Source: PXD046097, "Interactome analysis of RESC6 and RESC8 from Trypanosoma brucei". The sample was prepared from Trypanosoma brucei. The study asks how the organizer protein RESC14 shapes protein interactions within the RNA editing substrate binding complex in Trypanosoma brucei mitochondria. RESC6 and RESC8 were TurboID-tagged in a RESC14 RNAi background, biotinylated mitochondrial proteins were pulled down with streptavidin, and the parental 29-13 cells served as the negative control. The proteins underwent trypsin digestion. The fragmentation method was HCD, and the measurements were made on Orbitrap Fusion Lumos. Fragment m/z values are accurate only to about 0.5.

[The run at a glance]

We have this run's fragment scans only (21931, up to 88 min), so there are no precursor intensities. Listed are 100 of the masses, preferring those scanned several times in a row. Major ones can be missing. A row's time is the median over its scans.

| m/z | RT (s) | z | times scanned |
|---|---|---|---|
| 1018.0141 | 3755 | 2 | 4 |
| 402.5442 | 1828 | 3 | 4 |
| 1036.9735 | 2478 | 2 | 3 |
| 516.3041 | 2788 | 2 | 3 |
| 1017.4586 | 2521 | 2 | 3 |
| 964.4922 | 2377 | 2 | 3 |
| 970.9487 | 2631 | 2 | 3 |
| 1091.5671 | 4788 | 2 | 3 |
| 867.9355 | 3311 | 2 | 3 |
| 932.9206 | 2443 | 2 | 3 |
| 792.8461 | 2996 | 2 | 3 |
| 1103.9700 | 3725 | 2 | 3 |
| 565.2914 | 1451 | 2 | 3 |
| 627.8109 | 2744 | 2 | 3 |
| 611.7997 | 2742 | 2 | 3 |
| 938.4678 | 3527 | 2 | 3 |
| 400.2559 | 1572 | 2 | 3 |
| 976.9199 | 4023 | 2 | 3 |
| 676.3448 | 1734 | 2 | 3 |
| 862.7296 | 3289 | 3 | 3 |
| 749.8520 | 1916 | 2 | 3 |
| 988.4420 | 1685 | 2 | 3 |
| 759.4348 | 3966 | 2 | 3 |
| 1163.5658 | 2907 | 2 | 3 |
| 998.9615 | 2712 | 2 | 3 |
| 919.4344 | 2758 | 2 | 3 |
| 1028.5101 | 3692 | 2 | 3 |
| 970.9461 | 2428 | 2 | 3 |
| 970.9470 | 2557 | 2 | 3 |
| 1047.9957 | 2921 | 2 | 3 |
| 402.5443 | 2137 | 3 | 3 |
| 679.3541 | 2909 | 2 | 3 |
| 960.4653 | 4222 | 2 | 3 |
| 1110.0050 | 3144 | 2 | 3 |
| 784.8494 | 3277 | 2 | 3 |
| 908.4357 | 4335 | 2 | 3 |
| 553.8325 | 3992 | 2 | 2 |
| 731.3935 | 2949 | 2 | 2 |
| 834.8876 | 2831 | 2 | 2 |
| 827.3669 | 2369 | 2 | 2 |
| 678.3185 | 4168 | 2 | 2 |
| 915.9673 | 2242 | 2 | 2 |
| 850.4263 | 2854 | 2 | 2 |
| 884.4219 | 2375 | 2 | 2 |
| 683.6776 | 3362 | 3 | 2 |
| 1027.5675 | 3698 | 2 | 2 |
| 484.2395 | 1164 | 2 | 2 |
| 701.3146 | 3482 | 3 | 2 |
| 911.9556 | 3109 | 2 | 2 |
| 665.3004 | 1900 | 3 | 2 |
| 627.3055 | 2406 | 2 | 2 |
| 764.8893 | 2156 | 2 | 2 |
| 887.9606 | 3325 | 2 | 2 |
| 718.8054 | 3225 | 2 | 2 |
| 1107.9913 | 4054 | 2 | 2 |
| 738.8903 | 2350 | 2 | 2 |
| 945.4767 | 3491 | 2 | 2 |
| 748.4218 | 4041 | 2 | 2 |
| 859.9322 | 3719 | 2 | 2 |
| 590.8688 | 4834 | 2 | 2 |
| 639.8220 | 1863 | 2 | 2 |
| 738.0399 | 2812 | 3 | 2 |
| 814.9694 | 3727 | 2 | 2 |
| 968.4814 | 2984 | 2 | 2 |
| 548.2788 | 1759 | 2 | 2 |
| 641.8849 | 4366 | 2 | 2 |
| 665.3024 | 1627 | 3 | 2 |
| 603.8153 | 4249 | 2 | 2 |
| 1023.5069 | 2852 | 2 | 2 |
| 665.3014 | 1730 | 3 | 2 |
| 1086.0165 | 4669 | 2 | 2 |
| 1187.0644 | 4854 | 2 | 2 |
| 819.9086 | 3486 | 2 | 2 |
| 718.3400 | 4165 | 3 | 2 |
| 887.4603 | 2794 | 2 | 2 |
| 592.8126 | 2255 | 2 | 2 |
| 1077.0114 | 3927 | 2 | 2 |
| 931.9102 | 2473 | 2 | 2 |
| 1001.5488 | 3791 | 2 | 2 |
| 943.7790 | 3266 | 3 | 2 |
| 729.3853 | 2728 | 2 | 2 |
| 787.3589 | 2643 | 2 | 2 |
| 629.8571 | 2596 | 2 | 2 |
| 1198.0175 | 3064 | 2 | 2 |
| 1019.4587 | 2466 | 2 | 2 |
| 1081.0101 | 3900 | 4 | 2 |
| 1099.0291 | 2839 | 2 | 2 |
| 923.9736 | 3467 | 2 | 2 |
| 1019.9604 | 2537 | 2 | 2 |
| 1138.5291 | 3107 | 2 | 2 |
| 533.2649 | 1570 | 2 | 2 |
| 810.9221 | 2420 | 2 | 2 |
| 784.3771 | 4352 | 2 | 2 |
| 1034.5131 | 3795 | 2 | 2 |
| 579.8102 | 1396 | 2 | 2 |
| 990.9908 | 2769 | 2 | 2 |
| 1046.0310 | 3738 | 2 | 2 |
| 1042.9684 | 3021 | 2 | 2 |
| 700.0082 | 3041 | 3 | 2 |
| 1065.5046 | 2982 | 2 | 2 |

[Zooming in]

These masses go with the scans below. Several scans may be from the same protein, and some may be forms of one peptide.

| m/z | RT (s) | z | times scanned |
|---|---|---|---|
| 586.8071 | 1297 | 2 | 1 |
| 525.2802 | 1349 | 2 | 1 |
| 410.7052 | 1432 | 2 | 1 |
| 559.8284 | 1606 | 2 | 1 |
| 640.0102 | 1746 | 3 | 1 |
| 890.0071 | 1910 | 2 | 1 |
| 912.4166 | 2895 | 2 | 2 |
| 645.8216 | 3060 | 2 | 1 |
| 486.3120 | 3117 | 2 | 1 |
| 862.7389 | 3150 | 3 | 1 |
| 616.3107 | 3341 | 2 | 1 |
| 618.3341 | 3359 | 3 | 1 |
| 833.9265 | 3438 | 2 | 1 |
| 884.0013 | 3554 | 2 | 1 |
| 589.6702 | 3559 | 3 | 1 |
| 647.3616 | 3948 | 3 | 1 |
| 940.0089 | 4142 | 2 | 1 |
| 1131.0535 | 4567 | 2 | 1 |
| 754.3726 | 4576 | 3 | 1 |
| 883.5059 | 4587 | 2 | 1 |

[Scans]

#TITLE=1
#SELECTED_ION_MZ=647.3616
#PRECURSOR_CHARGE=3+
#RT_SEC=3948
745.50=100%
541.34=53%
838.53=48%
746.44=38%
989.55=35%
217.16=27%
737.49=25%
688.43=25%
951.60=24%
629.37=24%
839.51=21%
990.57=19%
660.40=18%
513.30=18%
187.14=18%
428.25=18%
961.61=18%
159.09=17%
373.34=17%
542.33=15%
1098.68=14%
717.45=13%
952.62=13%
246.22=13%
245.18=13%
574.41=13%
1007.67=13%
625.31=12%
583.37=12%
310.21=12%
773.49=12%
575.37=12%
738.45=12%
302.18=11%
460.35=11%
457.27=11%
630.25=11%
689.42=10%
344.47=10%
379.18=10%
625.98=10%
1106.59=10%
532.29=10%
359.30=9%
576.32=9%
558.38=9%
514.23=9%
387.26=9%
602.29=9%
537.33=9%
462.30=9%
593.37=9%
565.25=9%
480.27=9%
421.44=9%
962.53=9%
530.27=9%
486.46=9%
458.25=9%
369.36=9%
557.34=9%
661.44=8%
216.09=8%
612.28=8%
Assigned peaks: 246.22 = y2; 359.30 = y3; 369.36 = y6++; 373.34 = b7++; 428.25 = b4; 460.35 = y4; 486.46 = b9-H2O++; 541.34 = b5; 542.33 = b5 13C; 557.34 = y5-NH3; 574.41 = y5; 602.29 = b11++; 660.40 = a6; 688.43 = b6; 689.42 = b6 13C; 717.45 = a7; 737.49 = y6; 738.45 = y6 13C; 745.50 = b7; 746.44 = b7 13C; 838.53 = y7; 839.51 = y7 13C; 951.60 = y8; 952.62 = y8 13C; 989.55 = b9; 990.57 = b9 13C; 1098.68 = y9
Hits:
  RAEAIFGPFLTYNTLVK - confident, 99%

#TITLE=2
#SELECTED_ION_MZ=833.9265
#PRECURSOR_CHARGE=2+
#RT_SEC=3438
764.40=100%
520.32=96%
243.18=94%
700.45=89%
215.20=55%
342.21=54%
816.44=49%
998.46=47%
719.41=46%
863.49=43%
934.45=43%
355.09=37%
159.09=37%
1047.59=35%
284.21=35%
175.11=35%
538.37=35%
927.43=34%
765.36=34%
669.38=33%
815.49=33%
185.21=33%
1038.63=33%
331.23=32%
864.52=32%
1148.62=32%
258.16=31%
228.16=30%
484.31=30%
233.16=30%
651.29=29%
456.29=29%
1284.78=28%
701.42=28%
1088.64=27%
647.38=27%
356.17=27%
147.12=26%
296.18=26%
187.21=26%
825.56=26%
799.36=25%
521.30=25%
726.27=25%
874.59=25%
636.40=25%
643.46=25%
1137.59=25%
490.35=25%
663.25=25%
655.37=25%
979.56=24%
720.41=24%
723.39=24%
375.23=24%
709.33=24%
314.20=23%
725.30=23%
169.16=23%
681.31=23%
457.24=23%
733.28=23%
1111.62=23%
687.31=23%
Assigned peaks: 147.12 = y1; 215.20 = a2; 243.18 = b2; 314.20 = a3; 342.21 = b3; 520.32 = y4; 521.30 = y4 13C; 538.37 = b5-H2O; 669.38 = b6; 764.40 = y6; 765.36 = y6 13C; 927.43 = y7; 998.46 = y8; 1111.62 = y9
Hits:
  ELVLTLAYPM(+15.99)PM(+15.99)EK - confident, 99%

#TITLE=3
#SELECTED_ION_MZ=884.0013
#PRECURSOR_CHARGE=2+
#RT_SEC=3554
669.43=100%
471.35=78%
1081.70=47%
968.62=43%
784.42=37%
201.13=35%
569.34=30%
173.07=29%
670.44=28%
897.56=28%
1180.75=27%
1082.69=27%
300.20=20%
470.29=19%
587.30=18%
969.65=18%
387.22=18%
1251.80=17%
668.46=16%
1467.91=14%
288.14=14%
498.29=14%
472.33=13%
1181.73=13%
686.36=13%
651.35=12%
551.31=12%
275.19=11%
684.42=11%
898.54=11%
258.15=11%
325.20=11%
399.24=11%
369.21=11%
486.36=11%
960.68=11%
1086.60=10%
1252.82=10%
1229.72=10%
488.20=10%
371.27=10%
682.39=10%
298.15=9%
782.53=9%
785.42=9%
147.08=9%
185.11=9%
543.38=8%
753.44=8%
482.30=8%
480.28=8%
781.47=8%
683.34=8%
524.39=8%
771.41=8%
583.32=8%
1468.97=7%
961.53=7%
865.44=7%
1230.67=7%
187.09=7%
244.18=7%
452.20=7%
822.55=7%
Assigned peaks: 147.08 = y1; 173.07 = a2; 201.13 = b2; 258.15 = y2-NH3; 275.19 = y2; 300.20 = b3; 369.21 = b4-H2O; 387.22 = b4; 471.35 = y4; 472.33 = y4 13C; 498.29 = b5-H2O; 569.34 = b6-H2O; 587.30 = b6; 651.35 = y6-H2O; 668.46 = b7-H2O; 669.43 = y6; 670.44 = y6 13C; 686.36 = b7; 771.41 = a8; 781.47 = b8-H2O; 784.42 = y7; 785.42 = y7 13C; 897.56 = y8; 898.54 = y8 13C; 968.62 = y9; 969.65 = y9 13C; 1081.70 = y10; 1082.69 = y10 13C; 1180.75 = y11; 1181.73 = y11 13C; 1251.80 = y12; 1252.82 = y12 13C; 1467.91 = y14; 1468.97 = y14 13C
Hits:
  TVVSEAVLALDPTPVQK - confident, 99%

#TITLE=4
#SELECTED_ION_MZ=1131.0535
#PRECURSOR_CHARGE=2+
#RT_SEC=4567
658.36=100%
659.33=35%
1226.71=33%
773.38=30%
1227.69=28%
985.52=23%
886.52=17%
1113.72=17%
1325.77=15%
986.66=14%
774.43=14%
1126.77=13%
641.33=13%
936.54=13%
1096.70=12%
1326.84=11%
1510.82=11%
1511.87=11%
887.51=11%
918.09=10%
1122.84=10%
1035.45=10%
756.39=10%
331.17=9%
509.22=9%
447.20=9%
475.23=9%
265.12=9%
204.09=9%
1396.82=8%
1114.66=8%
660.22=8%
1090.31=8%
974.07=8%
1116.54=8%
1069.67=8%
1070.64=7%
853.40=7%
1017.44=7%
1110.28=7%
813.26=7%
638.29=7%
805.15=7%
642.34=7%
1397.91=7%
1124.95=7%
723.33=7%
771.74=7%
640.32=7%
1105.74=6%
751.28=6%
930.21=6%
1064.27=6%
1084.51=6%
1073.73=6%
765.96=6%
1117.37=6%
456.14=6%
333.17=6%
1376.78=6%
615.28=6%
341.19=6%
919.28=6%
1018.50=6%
Assigned peaks: 204.09 = y2; 265.12 = b2; 333.17 = y3; 447.20 = y4; 509.22 = b4; 638.29 = b5; 640.32 = y6-H2O; 641.33 = y6-NH3; 642.34 = y6-NH3 13C; 658.36 = y6; 659.33 = y6 13C; 723.33 = a6; 751.28 = b6; 756.39 = y7-NH3 or y14++; 773.38 = y7; 774.43 = y7 13C; 886.52 = y8; 887.51 = y8 13C; 936.54 = b8; 985.52 = y9; 986.66 = y9 13C; 1017.44 = b9-H2O; 1035.45 = b9; 1113.72 = y10; 1114.66 = y10 13C; 1122.84 = parent-NH3++; 1226.71 = y11; 1227.69 = y11 13C; 1325.77 = y12; 1326.84 = y12 13C; 1396.82 = y13; 1397.91 = y13 13C; 1510.82 = y14; 1511.87 = y14 13C
Hits:
  YTEDEINAVLQVLDPNNEGK - confident, 99%

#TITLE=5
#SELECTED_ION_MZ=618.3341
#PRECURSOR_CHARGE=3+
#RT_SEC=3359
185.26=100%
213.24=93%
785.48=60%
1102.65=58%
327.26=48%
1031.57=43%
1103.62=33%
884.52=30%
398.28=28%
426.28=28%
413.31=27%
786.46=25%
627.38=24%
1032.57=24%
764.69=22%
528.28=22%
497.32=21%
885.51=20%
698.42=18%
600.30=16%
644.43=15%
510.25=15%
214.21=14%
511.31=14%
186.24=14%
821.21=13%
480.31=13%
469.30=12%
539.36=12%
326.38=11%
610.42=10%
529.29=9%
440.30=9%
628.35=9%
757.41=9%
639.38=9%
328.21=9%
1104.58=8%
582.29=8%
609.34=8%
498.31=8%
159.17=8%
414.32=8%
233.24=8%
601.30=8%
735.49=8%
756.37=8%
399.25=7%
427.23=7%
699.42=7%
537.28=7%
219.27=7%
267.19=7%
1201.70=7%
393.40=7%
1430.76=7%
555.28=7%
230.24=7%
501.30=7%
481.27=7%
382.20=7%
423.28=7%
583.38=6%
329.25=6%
Assigned peaks: 185.26 = a2; 213.24 = b2; 326.38 = b3; 393.40 = y7++; 413.31 = y3; 414.32 = y3 13C; 423.28 = b4; 510.25 = y14+++ or y4-H2O; 528.28 = y4; 529.29 = y4 13C; 609.34 = y5-H2O; 610.42 = y5-NH3; 627.38 = y5; 628.35 = y5 13C; 698.42 = y6; 699.42 = y6 13C; 764.69 = y14++; 785.48 = y7; 786.46 = y7 13C; 821.21 = y15++; 884.52 = y8; 885.51 = y8 13C; 1031.57 = y9; 1032.57 = y9 13C; 1102.65 = y10; 1103.62 = y10 13C; 1201.70 = y11; 1430.76 = y13
Hits:
  LVLPDNVAFVSAVDHEK - confident, 99%

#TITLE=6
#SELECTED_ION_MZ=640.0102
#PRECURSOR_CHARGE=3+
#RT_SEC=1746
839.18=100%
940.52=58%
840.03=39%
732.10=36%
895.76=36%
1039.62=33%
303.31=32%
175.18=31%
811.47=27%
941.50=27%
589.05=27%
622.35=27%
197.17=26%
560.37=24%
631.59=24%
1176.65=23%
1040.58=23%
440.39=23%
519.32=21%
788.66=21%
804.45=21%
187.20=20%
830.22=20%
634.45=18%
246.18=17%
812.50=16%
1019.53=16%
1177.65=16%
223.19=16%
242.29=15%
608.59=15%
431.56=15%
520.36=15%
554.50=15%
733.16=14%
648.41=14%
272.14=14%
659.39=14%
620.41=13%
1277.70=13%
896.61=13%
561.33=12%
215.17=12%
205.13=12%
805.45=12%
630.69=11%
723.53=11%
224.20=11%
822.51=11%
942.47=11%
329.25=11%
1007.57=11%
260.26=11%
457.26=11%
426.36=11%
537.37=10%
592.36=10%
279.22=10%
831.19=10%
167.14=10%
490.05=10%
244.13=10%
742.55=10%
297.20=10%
Assigned peaks: 175.18 = y1; 242.29 = b2; 260.26 = y4++; 303.31 = y2; 431.56 = b8-H2O++; 440.39 = b8++; 490.05 = b9++; 519.32 = y4; 554.50 = b10++; 589.05 = y9++; 648.41 = y5; 732.10 = y12++; 742.55 = b7; 788.66 = y13++; 811.47 = y6; 812.50 = y6 13C; 839.18 = y14++; 895.76 = y15++; 940.52 = y7; 941.50 = y7 13C; 1039.62 = y8; 1040.58 = y8 13C; 1176.65 = y9; 1177.65 = y9 13C; 1277.70 = y10
Hits:
  KITINATHVEYESEKR - confident, 99%

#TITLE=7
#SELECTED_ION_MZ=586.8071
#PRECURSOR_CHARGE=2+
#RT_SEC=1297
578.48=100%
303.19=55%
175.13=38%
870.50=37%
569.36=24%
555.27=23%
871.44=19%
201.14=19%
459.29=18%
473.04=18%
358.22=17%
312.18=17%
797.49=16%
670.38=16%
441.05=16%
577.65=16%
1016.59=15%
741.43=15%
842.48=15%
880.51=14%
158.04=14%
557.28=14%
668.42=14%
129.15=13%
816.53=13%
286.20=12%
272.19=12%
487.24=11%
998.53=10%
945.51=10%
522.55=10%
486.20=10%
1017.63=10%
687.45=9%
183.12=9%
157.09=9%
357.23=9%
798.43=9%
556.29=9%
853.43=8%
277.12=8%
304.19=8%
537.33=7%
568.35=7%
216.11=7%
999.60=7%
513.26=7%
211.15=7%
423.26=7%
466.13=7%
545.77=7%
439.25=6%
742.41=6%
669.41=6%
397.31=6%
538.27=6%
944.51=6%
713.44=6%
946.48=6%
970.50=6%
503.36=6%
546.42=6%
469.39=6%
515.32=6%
Assigned peaks: 129.15 = a1; 157.09 = y1-H2O; 175.13 = y1; 211.15 = b2-NH3; 286.20 = y2-NH3; 303.19 = y2; 357.23 = b3; 486.20 = b4; 503.36 = y4; 557.28 = b5; 670.38 = b6; 687.45 = y6; 713.44 = a7; 741.43 = b7; 742.41 = b7 13C; 816.53 = y7; 842.48 = a8; 853.43 = b8-NH3; 870.50 = b8; 871.44 = b8 13C; 945.51 = y8; 946.48 = y8 13C; 970.50 = a9; 998.53 = b9; 1016.59 = y9; 1017.63 = y9 13C
Hits:
  RAEEALAEQR - confident, 99%

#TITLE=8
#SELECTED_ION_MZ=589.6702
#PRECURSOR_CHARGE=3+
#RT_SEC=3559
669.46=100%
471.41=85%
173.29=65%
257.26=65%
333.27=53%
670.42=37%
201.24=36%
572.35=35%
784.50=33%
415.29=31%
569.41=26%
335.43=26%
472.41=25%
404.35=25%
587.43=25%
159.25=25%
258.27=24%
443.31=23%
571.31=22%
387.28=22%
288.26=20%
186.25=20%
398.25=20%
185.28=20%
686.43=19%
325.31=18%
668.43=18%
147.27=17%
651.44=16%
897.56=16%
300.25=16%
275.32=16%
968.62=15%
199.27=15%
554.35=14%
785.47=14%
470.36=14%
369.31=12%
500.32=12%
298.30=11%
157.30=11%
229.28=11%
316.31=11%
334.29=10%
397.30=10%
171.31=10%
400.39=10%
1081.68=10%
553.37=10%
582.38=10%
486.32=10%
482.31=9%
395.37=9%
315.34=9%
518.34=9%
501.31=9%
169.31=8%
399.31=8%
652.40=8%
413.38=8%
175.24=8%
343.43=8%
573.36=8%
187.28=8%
The same neutral mass as scan 3, in a different charge state and at about the same time. Shared peaks include that scan's y1, y2, y4, y6, y7, y8, y9 and y10.
Assigned peaks: 147.27 = y1; 173.29 = a2; 201.24 = b2; 257.26 = y2-H2O; 275.32 = y2; 300.25 = b3; 335.43 = y6++; 369.31 = b4-H2O; 387.28 = b4; 400.39 = b8++; 471.41 = y4; 472.41 = y4 13C; 554.35 = y5-H2O; 572.35 = y5; 573.36 = y5 13C; 587.43 = b6; 651.44 = y6-H2O; 668.43 = b7-H2O; 669.46 = y6; 670.42 = y6 13C; 686.43 = b7; 784.50 = y7; 785.47 = y7 13C; 897.56 = y8; 968.62 = y9; 1081.68 = y10
Hits:
  TVVSEAVLALDPTPVQK - confident, 99%

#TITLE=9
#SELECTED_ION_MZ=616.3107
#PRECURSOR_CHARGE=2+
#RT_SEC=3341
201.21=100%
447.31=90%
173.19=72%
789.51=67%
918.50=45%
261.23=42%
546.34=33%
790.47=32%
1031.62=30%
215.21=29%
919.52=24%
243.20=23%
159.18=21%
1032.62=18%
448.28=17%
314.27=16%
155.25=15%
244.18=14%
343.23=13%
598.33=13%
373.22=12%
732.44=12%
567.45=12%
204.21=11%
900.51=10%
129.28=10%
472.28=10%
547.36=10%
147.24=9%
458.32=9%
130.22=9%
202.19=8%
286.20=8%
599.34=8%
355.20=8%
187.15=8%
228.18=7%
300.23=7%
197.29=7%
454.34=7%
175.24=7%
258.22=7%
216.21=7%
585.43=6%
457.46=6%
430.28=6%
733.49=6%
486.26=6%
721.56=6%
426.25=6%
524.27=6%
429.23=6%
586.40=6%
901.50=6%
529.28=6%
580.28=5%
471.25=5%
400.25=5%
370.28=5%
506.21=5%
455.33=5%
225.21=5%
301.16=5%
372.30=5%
Assigned peaks: 147.24 = y1; 159.18 = Imm-W; 173.19 = a2; 187.15 = y2-NH3; 201.21 = b2; 204.21 = y2; 243.20 = y3-H2O; 261.23 = y3; 286.20 = a3; 314.27 = b3; 426.25 = b4-NH3; 429.23 = y4-H2O; 430.28 = y4-NH3; 447.31 = y4; 448.28 = y4 13C; 472.28 = a5; 529.28 = y5-NH3; 546.34 = y5; 547.36 = y5 13C; 732.44 = y6; 733.49 = y6 13C; 789.51 = y7; 790.47 = y7 13C; 900.51 = y8-H2O; 918.50 = y8; 919.52 = y8 13C; 1031.62 = y9; 1032.62 = y9 13C
Hits:
  AELEGWVWGGK - confident, 99%

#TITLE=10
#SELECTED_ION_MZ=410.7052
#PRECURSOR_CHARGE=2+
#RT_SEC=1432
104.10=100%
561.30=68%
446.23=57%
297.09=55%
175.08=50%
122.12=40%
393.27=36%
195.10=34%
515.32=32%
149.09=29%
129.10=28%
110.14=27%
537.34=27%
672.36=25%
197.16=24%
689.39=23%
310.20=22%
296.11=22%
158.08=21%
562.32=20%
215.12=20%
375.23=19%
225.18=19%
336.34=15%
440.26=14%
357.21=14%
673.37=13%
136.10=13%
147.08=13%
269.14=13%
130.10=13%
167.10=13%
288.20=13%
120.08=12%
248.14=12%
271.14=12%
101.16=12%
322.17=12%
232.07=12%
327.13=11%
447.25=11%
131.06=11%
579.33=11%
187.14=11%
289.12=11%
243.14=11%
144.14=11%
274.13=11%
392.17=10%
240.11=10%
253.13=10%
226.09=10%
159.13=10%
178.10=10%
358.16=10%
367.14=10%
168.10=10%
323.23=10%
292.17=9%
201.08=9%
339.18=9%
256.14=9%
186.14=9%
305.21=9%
Assigned peaks: 158.08 = y1-NH3; 175.08 = y1; 232.07 = a2; 243.14 = b2-NH3; 271.14 = y2-NH3; 288.20 = y2; 357.21 = y3-H2O or b3-H2O; 375.23 = y3 or b3; 446.23 = y4; 447.25 = y4 13C; 561.30 = y5; 562.32 = y5 13C; 672.36 = y6-NH3; 673.37 = y6-NH3 13C; 689.39 = y6
Hits:
  MQDASLR - confident, 99%

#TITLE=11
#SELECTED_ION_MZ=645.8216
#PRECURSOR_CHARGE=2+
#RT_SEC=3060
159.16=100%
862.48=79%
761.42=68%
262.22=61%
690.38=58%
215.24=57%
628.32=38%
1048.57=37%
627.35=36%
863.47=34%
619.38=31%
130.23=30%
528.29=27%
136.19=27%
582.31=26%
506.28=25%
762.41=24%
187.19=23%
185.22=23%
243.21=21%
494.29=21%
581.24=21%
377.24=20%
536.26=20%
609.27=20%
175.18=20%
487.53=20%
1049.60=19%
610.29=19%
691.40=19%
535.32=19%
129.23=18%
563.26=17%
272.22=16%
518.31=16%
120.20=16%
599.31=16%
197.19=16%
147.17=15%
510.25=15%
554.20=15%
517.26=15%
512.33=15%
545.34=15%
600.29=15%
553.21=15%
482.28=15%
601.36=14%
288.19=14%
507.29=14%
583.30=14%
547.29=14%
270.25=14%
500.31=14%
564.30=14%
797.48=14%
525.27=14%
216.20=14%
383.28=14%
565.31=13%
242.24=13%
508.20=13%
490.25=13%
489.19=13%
Assigned peaks: 159.16 = Imm-W; 175.18 = y1; 215.24 = a2; 243.21 = b2; 262.22 = y2; 377.24 = y3; 506.28 = y4; 512.33 = b4-H2O; 619.38 = y5; 690.38 = y6; 691.40 = y6 13C; 761.42 = y7; 762.41 = y7 13C; 862.48 = y8; 863.47 = y8 13C; 1048.57 = y9; 1049.60 = y9 13C
Hits:
  ELWTAAIEDSR - confident, 99%

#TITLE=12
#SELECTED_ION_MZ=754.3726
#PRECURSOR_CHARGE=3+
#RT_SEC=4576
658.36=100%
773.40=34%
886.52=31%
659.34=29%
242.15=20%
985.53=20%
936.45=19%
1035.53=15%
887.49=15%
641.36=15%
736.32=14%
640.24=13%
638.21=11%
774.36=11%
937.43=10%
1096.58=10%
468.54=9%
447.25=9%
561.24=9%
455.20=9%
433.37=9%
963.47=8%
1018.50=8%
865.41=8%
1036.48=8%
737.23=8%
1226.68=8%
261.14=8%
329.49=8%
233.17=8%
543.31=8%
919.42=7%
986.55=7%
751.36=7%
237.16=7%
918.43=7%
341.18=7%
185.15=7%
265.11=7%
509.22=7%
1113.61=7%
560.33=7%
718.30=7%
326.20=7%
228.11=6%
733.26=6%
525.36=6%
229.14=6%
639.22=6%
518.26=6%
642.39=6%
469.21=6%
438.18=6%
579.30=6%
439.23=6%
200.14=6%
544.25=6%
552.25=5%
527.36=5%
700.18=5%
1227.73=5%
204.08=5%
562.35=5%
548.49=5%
Same neutral mass as scan 4, at another charge and at about the same time. Shared peaks include that scan's y2, y4, y6, y7, y8, y9, y10 and y11.
Assigned peaks: 204.08 = y2; 237.16 = a2; 265.11 = b2; 433.37 = b7++; 447.25 = y4; 509.22 = b4; 543.31 = y5-H2O; 561.24 = y5; 638.21 = b5; 639.22 = b5 13C; 641.36 = y6-NH3; 642.39 = y6-NH3 13C; 658.36 = y6; 659.34 = y6 13C; 733.26 = b6-H2O; 751.36 = b6; 773.40 = y7; 774.36 = y7 13C; 865.41 = b7; 886.52 = y8; 887.49 = y8 13C; 918.43 = b8-H2O; 919.42 = b8-NH3; 936.45 = b8; 937.43 = b8 13C; 985.53 = y9; 986.55 = y9 13C; 1018.50 = b9-NH3; 1035.53 = b9; 1036.48 = b9 13C; 1096.58 = y10-NH3; 1113.61 = y10; 1226.68 = y11; 1227.73 = y11 13C
Hits:
  YTEDEINAVLQVLDPNNEGK - confident, 99%

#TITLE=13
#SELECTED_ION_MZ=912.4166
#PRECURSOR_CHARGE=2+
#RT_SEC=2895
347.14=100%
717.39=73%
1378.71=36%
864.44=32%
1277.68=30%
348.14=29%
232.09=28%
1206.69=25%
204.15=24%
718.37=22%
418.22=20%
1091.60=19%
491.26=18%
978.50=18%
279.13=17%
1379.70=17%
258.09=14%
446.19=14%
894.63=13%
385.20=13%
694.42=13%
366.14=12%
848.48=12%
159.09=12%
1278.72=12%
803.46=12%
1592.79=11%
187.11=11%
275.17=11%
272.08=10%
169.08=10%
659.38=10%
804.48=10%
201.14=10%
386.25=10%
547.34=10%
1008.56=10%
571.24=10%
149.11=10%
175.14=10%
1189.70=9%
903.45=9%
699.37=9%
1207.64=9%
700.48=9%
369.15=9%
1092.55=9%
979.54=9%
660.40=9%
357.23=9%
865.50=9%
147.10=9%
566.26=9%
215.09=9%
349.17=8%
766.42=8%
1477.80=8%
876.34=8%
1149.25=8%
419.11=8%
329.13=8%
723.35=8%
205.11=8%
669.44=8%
Assigned peaks: 147.10 = y1; 204.15 = a2; 232.09 = b2; 258.09 = y2-NH3; 275.17 = y2; 329.13 = b3-H2O; 347.14 = b3; 418.22 = a4; 446.19 = b4; 491.26 = y4; 547.34 = b5; 699.37 = y6-H2O; 717.39 = y6; 718.37 = y6 13C; 864.44 = y7; 865.50 = y7 13C; 903.45 = parent-H2O++; 978.50 = y8; 979.54 = y8 13C; 1091.60 = y9; 1092.55 = y9 13C; 1206.69 = y10; 1207.64 = y10 13C; 1277.68 = y11; 1278.72 = y11 13C; 1378.71 = y12; 1379.70 = y12 13C; 1477.80 = y13; 1592.79 = y14
Hits:
  C(+57.02)ADVTADLNFPESEQK - confident, 99%

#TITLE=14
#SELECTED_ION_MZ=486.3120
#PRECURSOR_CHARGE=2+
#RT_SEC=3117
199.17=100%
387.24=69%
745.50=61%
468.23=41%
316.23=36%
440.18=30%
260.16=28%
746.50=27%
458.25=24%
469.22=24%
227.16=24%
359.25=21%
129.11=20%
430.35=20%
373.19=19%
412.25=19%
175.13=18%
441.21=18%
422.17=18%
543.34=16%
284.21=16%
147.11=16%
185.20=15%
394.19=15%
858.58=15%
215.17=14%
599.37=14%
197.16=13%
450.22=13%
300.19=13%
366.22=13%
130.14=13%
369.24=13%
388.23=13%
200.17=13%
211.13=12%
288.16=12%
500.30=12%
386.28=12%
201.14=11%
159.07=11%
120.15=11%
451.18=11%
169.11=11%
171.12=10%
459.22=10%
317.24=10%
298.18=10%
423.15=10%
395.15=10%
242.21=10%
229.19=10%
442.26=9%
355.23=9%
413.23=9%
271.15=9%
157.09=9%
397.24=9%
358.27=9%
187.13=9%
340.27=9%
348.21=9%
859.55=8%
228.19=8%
Assigned peaks: 129.11 = y1-H2O; 147.11 = y1; 199.17 = a2; 227.16 = b2; 242.21 = y2-H2O; 260.16 = y2; 359.25 = y3; 373.19 = y7++; 430.35 = y4; 543.34 = y5; 745.50 = y7; 746.50 = y7 13C; 858.58 = y8; 859.55 = y8 13C
Hits:
  LLSDIAVLK - confident, 99%

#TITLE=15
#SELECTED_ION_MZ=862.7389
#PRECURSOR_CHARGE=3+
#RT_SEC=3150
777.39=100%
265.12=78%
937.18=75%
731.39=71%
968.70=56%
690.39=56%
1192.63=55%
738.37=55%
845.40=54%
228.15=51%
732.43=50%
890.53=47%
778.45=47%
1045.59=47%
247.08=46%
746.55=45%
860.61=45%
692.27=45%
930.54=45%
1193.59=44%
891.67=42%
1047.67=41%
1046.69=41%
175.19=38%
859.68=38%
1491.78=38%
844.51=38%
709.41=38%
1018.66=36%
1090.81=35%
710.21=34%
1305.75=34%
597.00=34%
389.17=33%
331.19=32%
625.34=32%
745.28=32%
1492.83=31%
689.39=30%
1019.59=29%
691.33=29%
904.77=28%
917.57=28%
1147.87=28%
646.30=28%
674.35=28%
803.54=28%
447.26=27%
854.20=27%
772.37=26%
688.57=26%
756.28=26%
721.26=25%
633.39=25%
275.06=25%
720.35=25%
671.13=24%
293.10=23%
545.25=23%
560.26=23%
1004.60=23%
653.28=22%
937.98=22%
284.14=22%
Assigned peaks: 175.19 = y1; 265.12 = a2; 275.06 = b2-H2O; 293.10 = b2; 389.17 = b3-H2O; 545.25 = y4; 597.00 = y10++ or b11-H2O++; 653.28 = y11++; 674.35 = y5; 731.39 = y6; 746.55 = y13++; 859.68 = y7 or y15++; 917.57 = y16++; 930.54 = y8; 1018.66 = y18++; 1045.59 = y9; 1090.81 = y20++; 1147.87 = y21++; 1192.63 = y10; 1193.59 = y10 13C; 1305.75 = y11; 1491.78 = y13; 1492.83 = y13 13C
Hits:
  EYNSGTTDNIDALFDAKGEELQR - confident, 99%

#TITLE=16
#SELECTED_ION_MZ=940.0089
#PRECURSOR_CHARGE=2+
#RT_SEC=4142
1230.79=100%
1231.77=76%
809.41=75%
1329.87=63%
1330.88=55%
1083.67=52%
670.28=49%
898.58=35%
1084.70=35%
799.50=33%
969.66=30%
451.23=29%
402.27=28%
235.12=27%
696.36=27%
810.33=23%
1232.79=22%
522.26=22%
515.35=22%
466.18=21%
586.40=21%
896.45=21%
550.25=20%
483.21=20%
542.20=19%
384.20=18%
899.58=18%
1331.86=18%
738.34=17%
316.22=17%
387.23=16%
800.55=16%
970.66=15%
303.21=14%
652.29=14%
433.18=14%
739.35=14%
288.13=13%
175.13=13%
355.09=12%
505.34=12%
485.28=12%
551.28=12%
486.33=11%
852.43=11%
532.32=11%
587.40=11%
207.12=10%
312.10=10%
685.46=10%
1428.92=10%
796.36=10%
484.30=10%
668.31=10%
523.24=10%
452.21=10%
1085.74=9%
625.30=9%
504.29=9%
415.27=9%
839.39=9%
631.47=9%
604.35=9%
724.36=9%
Assigned peaks: 175.13 = y1; 207.12 = a2; 235.12 = b2; 303.21 = y2; 384.20 = y3-H2O; 402.27 = y3; 433.18 = b4-H2O; 451.23 = b4; 452.21 = b4 13C; 485.28 = y9++; 515.35 = y4; 522.26 = a5; 532.32 = b5-H2O; 550.25 = b5; 586.40 = y5; 587.40 = y5 13C; 685.46 = y6; 796.36 = b7; 799.50 = y7; 800.55 = y7 13C; 898.58 = y8; 899.58 = y8 13C; 969.66 = y9; 970.66 = y9 13C; 1083.67 = y10; 1084.70 = y10 13C; 1230.79 = y11; 1231.77 = y11 13C; 1329.87 = y12; 1330.88 = y12 13C; 1428.92 = y13
Hits:
  YATDVVFNAVNVALVQR - confident, 99%

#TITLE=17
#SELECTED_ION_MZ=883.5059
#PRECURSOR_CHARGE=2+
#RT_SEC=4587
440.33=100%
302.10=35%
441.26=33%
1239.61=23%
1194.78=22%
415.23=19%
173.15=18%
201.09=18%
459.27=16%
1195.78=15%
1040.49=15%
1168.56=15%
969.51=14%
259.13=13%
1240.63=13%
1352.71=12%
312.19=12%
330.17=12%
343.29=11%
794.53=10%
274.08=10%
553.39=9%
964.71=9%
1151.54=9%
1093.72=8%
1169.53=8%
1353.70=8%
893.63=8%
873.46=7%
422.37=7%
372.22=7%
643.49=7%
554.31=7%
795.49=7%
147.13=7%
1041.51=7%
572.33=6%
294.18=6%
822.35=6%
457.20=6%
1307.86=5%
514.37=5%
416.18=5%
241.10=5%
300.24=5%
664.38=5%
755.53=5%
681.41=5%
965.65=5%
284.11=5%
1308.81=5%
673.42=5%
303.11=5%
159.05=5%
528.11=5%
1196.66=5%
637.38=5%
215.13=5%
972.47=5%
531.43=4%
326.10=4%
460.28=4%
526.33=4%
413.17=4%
Assigned peaks: 147.13 = y1; 173.15 = a2; 201.09 = b2; 302.10 = a3; 312.19 = b3-H2O; 330.17 = b3; 343.29 = y3; 422.37 = y4-H2O; 440.33 = y4; 441.26 = y4 13C; 459.27 = b4; 460.28 = b4 13C; 553.39 = y5; 572.33 = b5; 664.38 = y6-NH3; 673.42 = b6; 681.41 = y6; 794.53 = y7; 795.49 = y7 13C; 873.46 = b8; 893.63 = y8; 964.71 = y9; 965.65 = y9 13C; 972.47 = b9; 1093.72 = y10; 1194.78 = y11; 1195.78 = y11 13C; 1307.86 = y12
Hits:
  SLEEITEAVLQLPPVK - confident, 99%

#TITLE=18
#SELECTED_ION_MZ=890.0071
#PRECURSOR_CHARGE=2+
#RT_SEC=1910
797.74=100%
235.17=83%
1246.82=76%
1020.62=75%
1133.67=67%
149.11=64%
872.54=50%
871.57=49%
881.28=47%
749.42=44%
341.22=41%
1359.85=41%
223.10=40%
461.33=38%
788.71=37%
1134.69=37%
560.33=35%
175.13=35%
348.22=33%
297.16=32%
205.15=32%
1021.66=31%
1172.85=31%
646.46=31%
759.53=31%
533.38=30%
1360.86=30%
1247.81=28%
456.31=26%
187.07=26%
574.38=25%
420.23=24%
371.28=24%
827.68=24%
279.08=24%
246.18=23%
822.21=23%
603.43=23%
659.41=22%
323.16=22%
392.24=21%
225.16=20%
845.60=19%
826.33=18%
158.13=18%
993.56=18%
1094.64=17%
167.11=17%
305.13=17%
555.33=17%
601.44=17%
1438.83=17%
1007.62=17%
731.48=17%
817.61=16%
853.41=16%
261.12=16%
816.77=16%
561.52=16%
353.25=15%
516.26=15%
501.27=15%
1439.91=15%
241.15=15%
Assigned peaks: 158.13 = a2; 187.07 = y2-NH3; 323.16 = y3-H2O; 341.22 = y3; 392.24 = a4; 420.23 = b4; 456.31 = y4; 516.26 = b5-NH3; 533.38 = b5; 555.33 = y5; 646.46 = b6; 731.48 = a7 or y7-H2O; 749.42 = y7; 759.53 = b7; 788.71 = b15++ or y15-H2O++; 797.74 = y15++; 881.28 = parent-H2O++; 1020.62 = y10; 1021.66 = y10 13C; 1133.67 = y11; 1134.69 = y11 13C; 1246.82 = y12; 1247.81 = y12 13C; 1359.85 = y13; 1360.86 = y13 13C; 1438.83 = b14; 1439.91 = b14 13C
Hits:
  GKPHLIIGTIGHVDHGK - confident, 99%

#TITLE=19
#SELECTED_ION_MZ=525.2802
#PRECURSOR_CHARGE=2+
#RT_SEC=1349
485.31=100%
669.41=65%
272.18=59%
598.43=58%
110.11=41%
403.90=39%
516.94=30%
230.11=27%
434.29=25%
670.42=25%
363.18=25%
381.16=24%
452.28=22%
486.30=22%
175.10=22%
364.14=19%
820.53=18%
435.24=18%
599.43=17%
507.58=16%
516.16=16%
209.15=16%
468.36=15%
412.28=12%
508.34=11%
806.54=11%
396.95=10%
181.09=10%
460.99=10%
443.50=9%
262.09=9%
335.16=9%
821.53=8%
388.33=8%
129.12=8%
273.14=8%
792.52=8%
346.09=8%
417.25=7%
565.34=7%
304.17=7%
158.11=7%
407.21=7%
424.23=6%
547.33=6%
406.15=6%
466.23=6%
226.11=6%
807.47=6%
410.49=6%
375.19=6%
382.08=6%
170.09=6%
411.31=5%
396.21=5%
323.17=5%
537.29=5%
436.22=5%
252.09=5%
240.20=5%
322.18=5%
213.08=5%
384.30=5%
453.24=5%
Assigned peaks: 110.11 = Imm-H; 158.11 = y1-NH3; 175.10 = y1; 226.11 = b2-H2O; 335.16 = y7++; 363.18 = b3-H2O; 381.16 = b3; 382.08 = b3 13C; 388.33 = y4; 403.90 = y8++; 424.23 = a4; 434.29 = b4-H2O; 452.28 = b4; 453.24 = b4 13C; 460.99 = y9++; 485.31 = y5; 486.30 = y5 13C; 516.16 = parent-H2O++; 537.29 = a5; 547.33 = b5-H2O; 565.34 = b5; 598.43 = y6; 599.43 = y6 13C; 669.41 = y7; 670.42 = y7 13C; 806.54 = y8; 807.47 = y8 13C
Hits:
  ENHALPAAAR - confident, 99%

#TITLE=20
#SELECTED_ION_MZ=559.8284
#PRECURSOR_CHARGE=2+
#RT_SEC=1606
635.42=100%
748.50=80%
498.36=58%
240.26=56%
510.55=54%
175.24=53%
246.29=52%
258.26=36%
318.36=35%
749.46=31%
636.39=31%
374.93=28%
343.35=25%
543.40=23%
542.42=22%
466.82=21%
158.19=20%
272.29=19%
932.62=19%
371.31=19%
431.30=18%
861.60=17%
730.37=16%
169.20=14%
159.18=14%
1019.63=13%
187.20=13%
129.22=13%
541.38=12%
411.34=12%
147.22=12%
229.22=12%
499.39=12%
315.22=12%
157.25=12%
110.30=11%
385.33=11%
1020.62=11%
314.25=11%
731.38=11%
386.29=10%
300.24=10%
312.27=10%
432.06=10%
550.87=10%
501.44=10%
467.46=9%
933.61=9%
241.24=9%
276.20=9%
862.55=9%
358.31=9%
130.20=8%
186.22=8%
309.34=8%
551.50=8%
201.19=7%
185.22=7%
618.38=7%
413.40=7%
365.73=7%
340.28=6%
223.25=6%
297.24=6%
Assigned peaks: 157.25 = y1-H2O; 158.19 = y1-NH3; 169.20 = b2-H2O; 175.24 = y1; 187.20 = b2; 240.26 = b3-H2O; 258.26 = b3; 309.34 = y5-H2O++; 312.27 = y2; 318.36 = y5++; 343.35 = a4; 365.73 = y6-H2O++; 371.31 = b4; 374.93 = y6++; 411.34 = y3; 431.30 = y7++; 466.82 = y8++; 498.36 = y4; 499.39 = y4 13C; 510.55 = y9++; 550.87 = parent-H2O++; 618.38 = y5-NH3; 635.42 = y5; 636.39 = y5 13C; 748.50 = y6; 749.46 = y6 13C; 861.60 = y7; 862.55 = y7 13C; 932.62 = y8; 933.61 = y8 13C; 1019.63 = y9; 1020.62 = y9 13C
Hits:
  VSAILHSVHR - confident, 99%

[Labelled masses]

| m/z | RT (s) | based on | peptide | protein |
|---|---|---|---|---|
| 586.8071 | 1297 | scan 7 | RAEEALAEQR | Tb05.45E22.420 |
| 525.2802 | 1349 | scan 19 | ENHALPAAAR | Treble clef zinc finger domain-containing protein (Q4GZ46) |
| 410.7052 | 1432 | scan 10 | MQDASLR | Tb07.8P12.290 |
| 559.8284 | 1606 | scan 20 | VSAILHSVHR | Tb07.8P12.290 |
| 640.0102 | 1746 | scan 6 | KITINATHVEYESEKR | Elongation factor TU, putative (Q388R1) |
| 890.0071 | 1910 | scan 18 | GKPHLIIGTIGHVDHGK | Elongation factor TU, putative (Q388R1) |
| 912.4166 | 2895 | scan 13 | C(+57.02)ADVTADLNFPESEQK | Elongation factor TU, putative (Q388R1) |
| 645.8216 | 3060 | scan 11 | ELWTAAIEDSR | Uncharacterized protein (Q38A40) |
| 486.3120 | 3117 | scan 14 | LLSDIAVLK | Tb05.45E22.830 |
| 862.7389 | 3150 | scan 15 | EYNSGTTDNIDALFDAKGEELQR | Treble clef zinc finger domain-containing protein (Q4GZ46) |
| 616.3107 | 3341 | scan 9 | AELEGWVWGGK | Tb07.8P12.290 |
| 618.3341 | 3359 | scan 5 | LVLPDNVAFVSAVDHEK | Treble clef zinc finger domain-containing protein (Q4GZ46) |
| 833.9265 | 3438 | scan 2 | ELVLTLAYPM(+15.99)PM(+15.99)EK | Elongation factor TU, putative (Q388R1) |
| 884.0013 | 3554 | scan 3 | TVVSEAVLALDPTPVQK | Tb07.8P12.290 |
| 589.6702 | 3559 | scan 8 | TVVSEAVLALDPTPVQK | Tb07.8P12.290 |
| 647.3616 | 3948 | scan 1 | RAEAIFGPFLTYNTLVK | Tb07.8P12.290 |
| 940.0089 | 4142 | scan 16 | YATDVVFNAVNVALVQR | Uncharacterized protein (Q38A40) |
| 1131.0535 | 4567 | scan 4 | YTEDEINAVLQVLDPNNEGK | Tb07.8P12.290 |
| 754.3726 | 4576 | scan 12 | YTEDEINAVLQVLDPNNEGK | Tb07.8P12.290 |
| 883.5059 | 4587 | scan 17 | SLEEITEAVLQLPPVK | Tb07.8P12.290 |

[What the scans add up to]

- Scans 1, 3, 4, 8, 9, 10, 12, 17 and 20: 7 peptides of Proline dehydrogenase (Tb07.8P12.290, Q57U33). These scans cover residues 15-21, 67-83, 200-209, 258-277, 285-301, 392-402 and 466-481 of its 556 residues.
- Scans 2, 6, 13 and 18: 4 peptides of Elongation factor TU, putative (Tb10.389.0070, Q388R1). These scans cover residues 21-37, 72-87, 357-372 and 410-423 of its 470 residues.
- Scans 5, 15 and 19: 3 peptides of Treble clef zinc finger domain-containing protein (TB927.1.1730, Q4GZ46). These scans cover residues 263-272, 419-435 and 541-563 of its 693 residues.
- Scans 11 and 16: 2 peptides of Uncharacterized protein (Tb10.6k15.1050, Q38A40). These scans cover residues 244-254 and 733-749 of its 855 residues.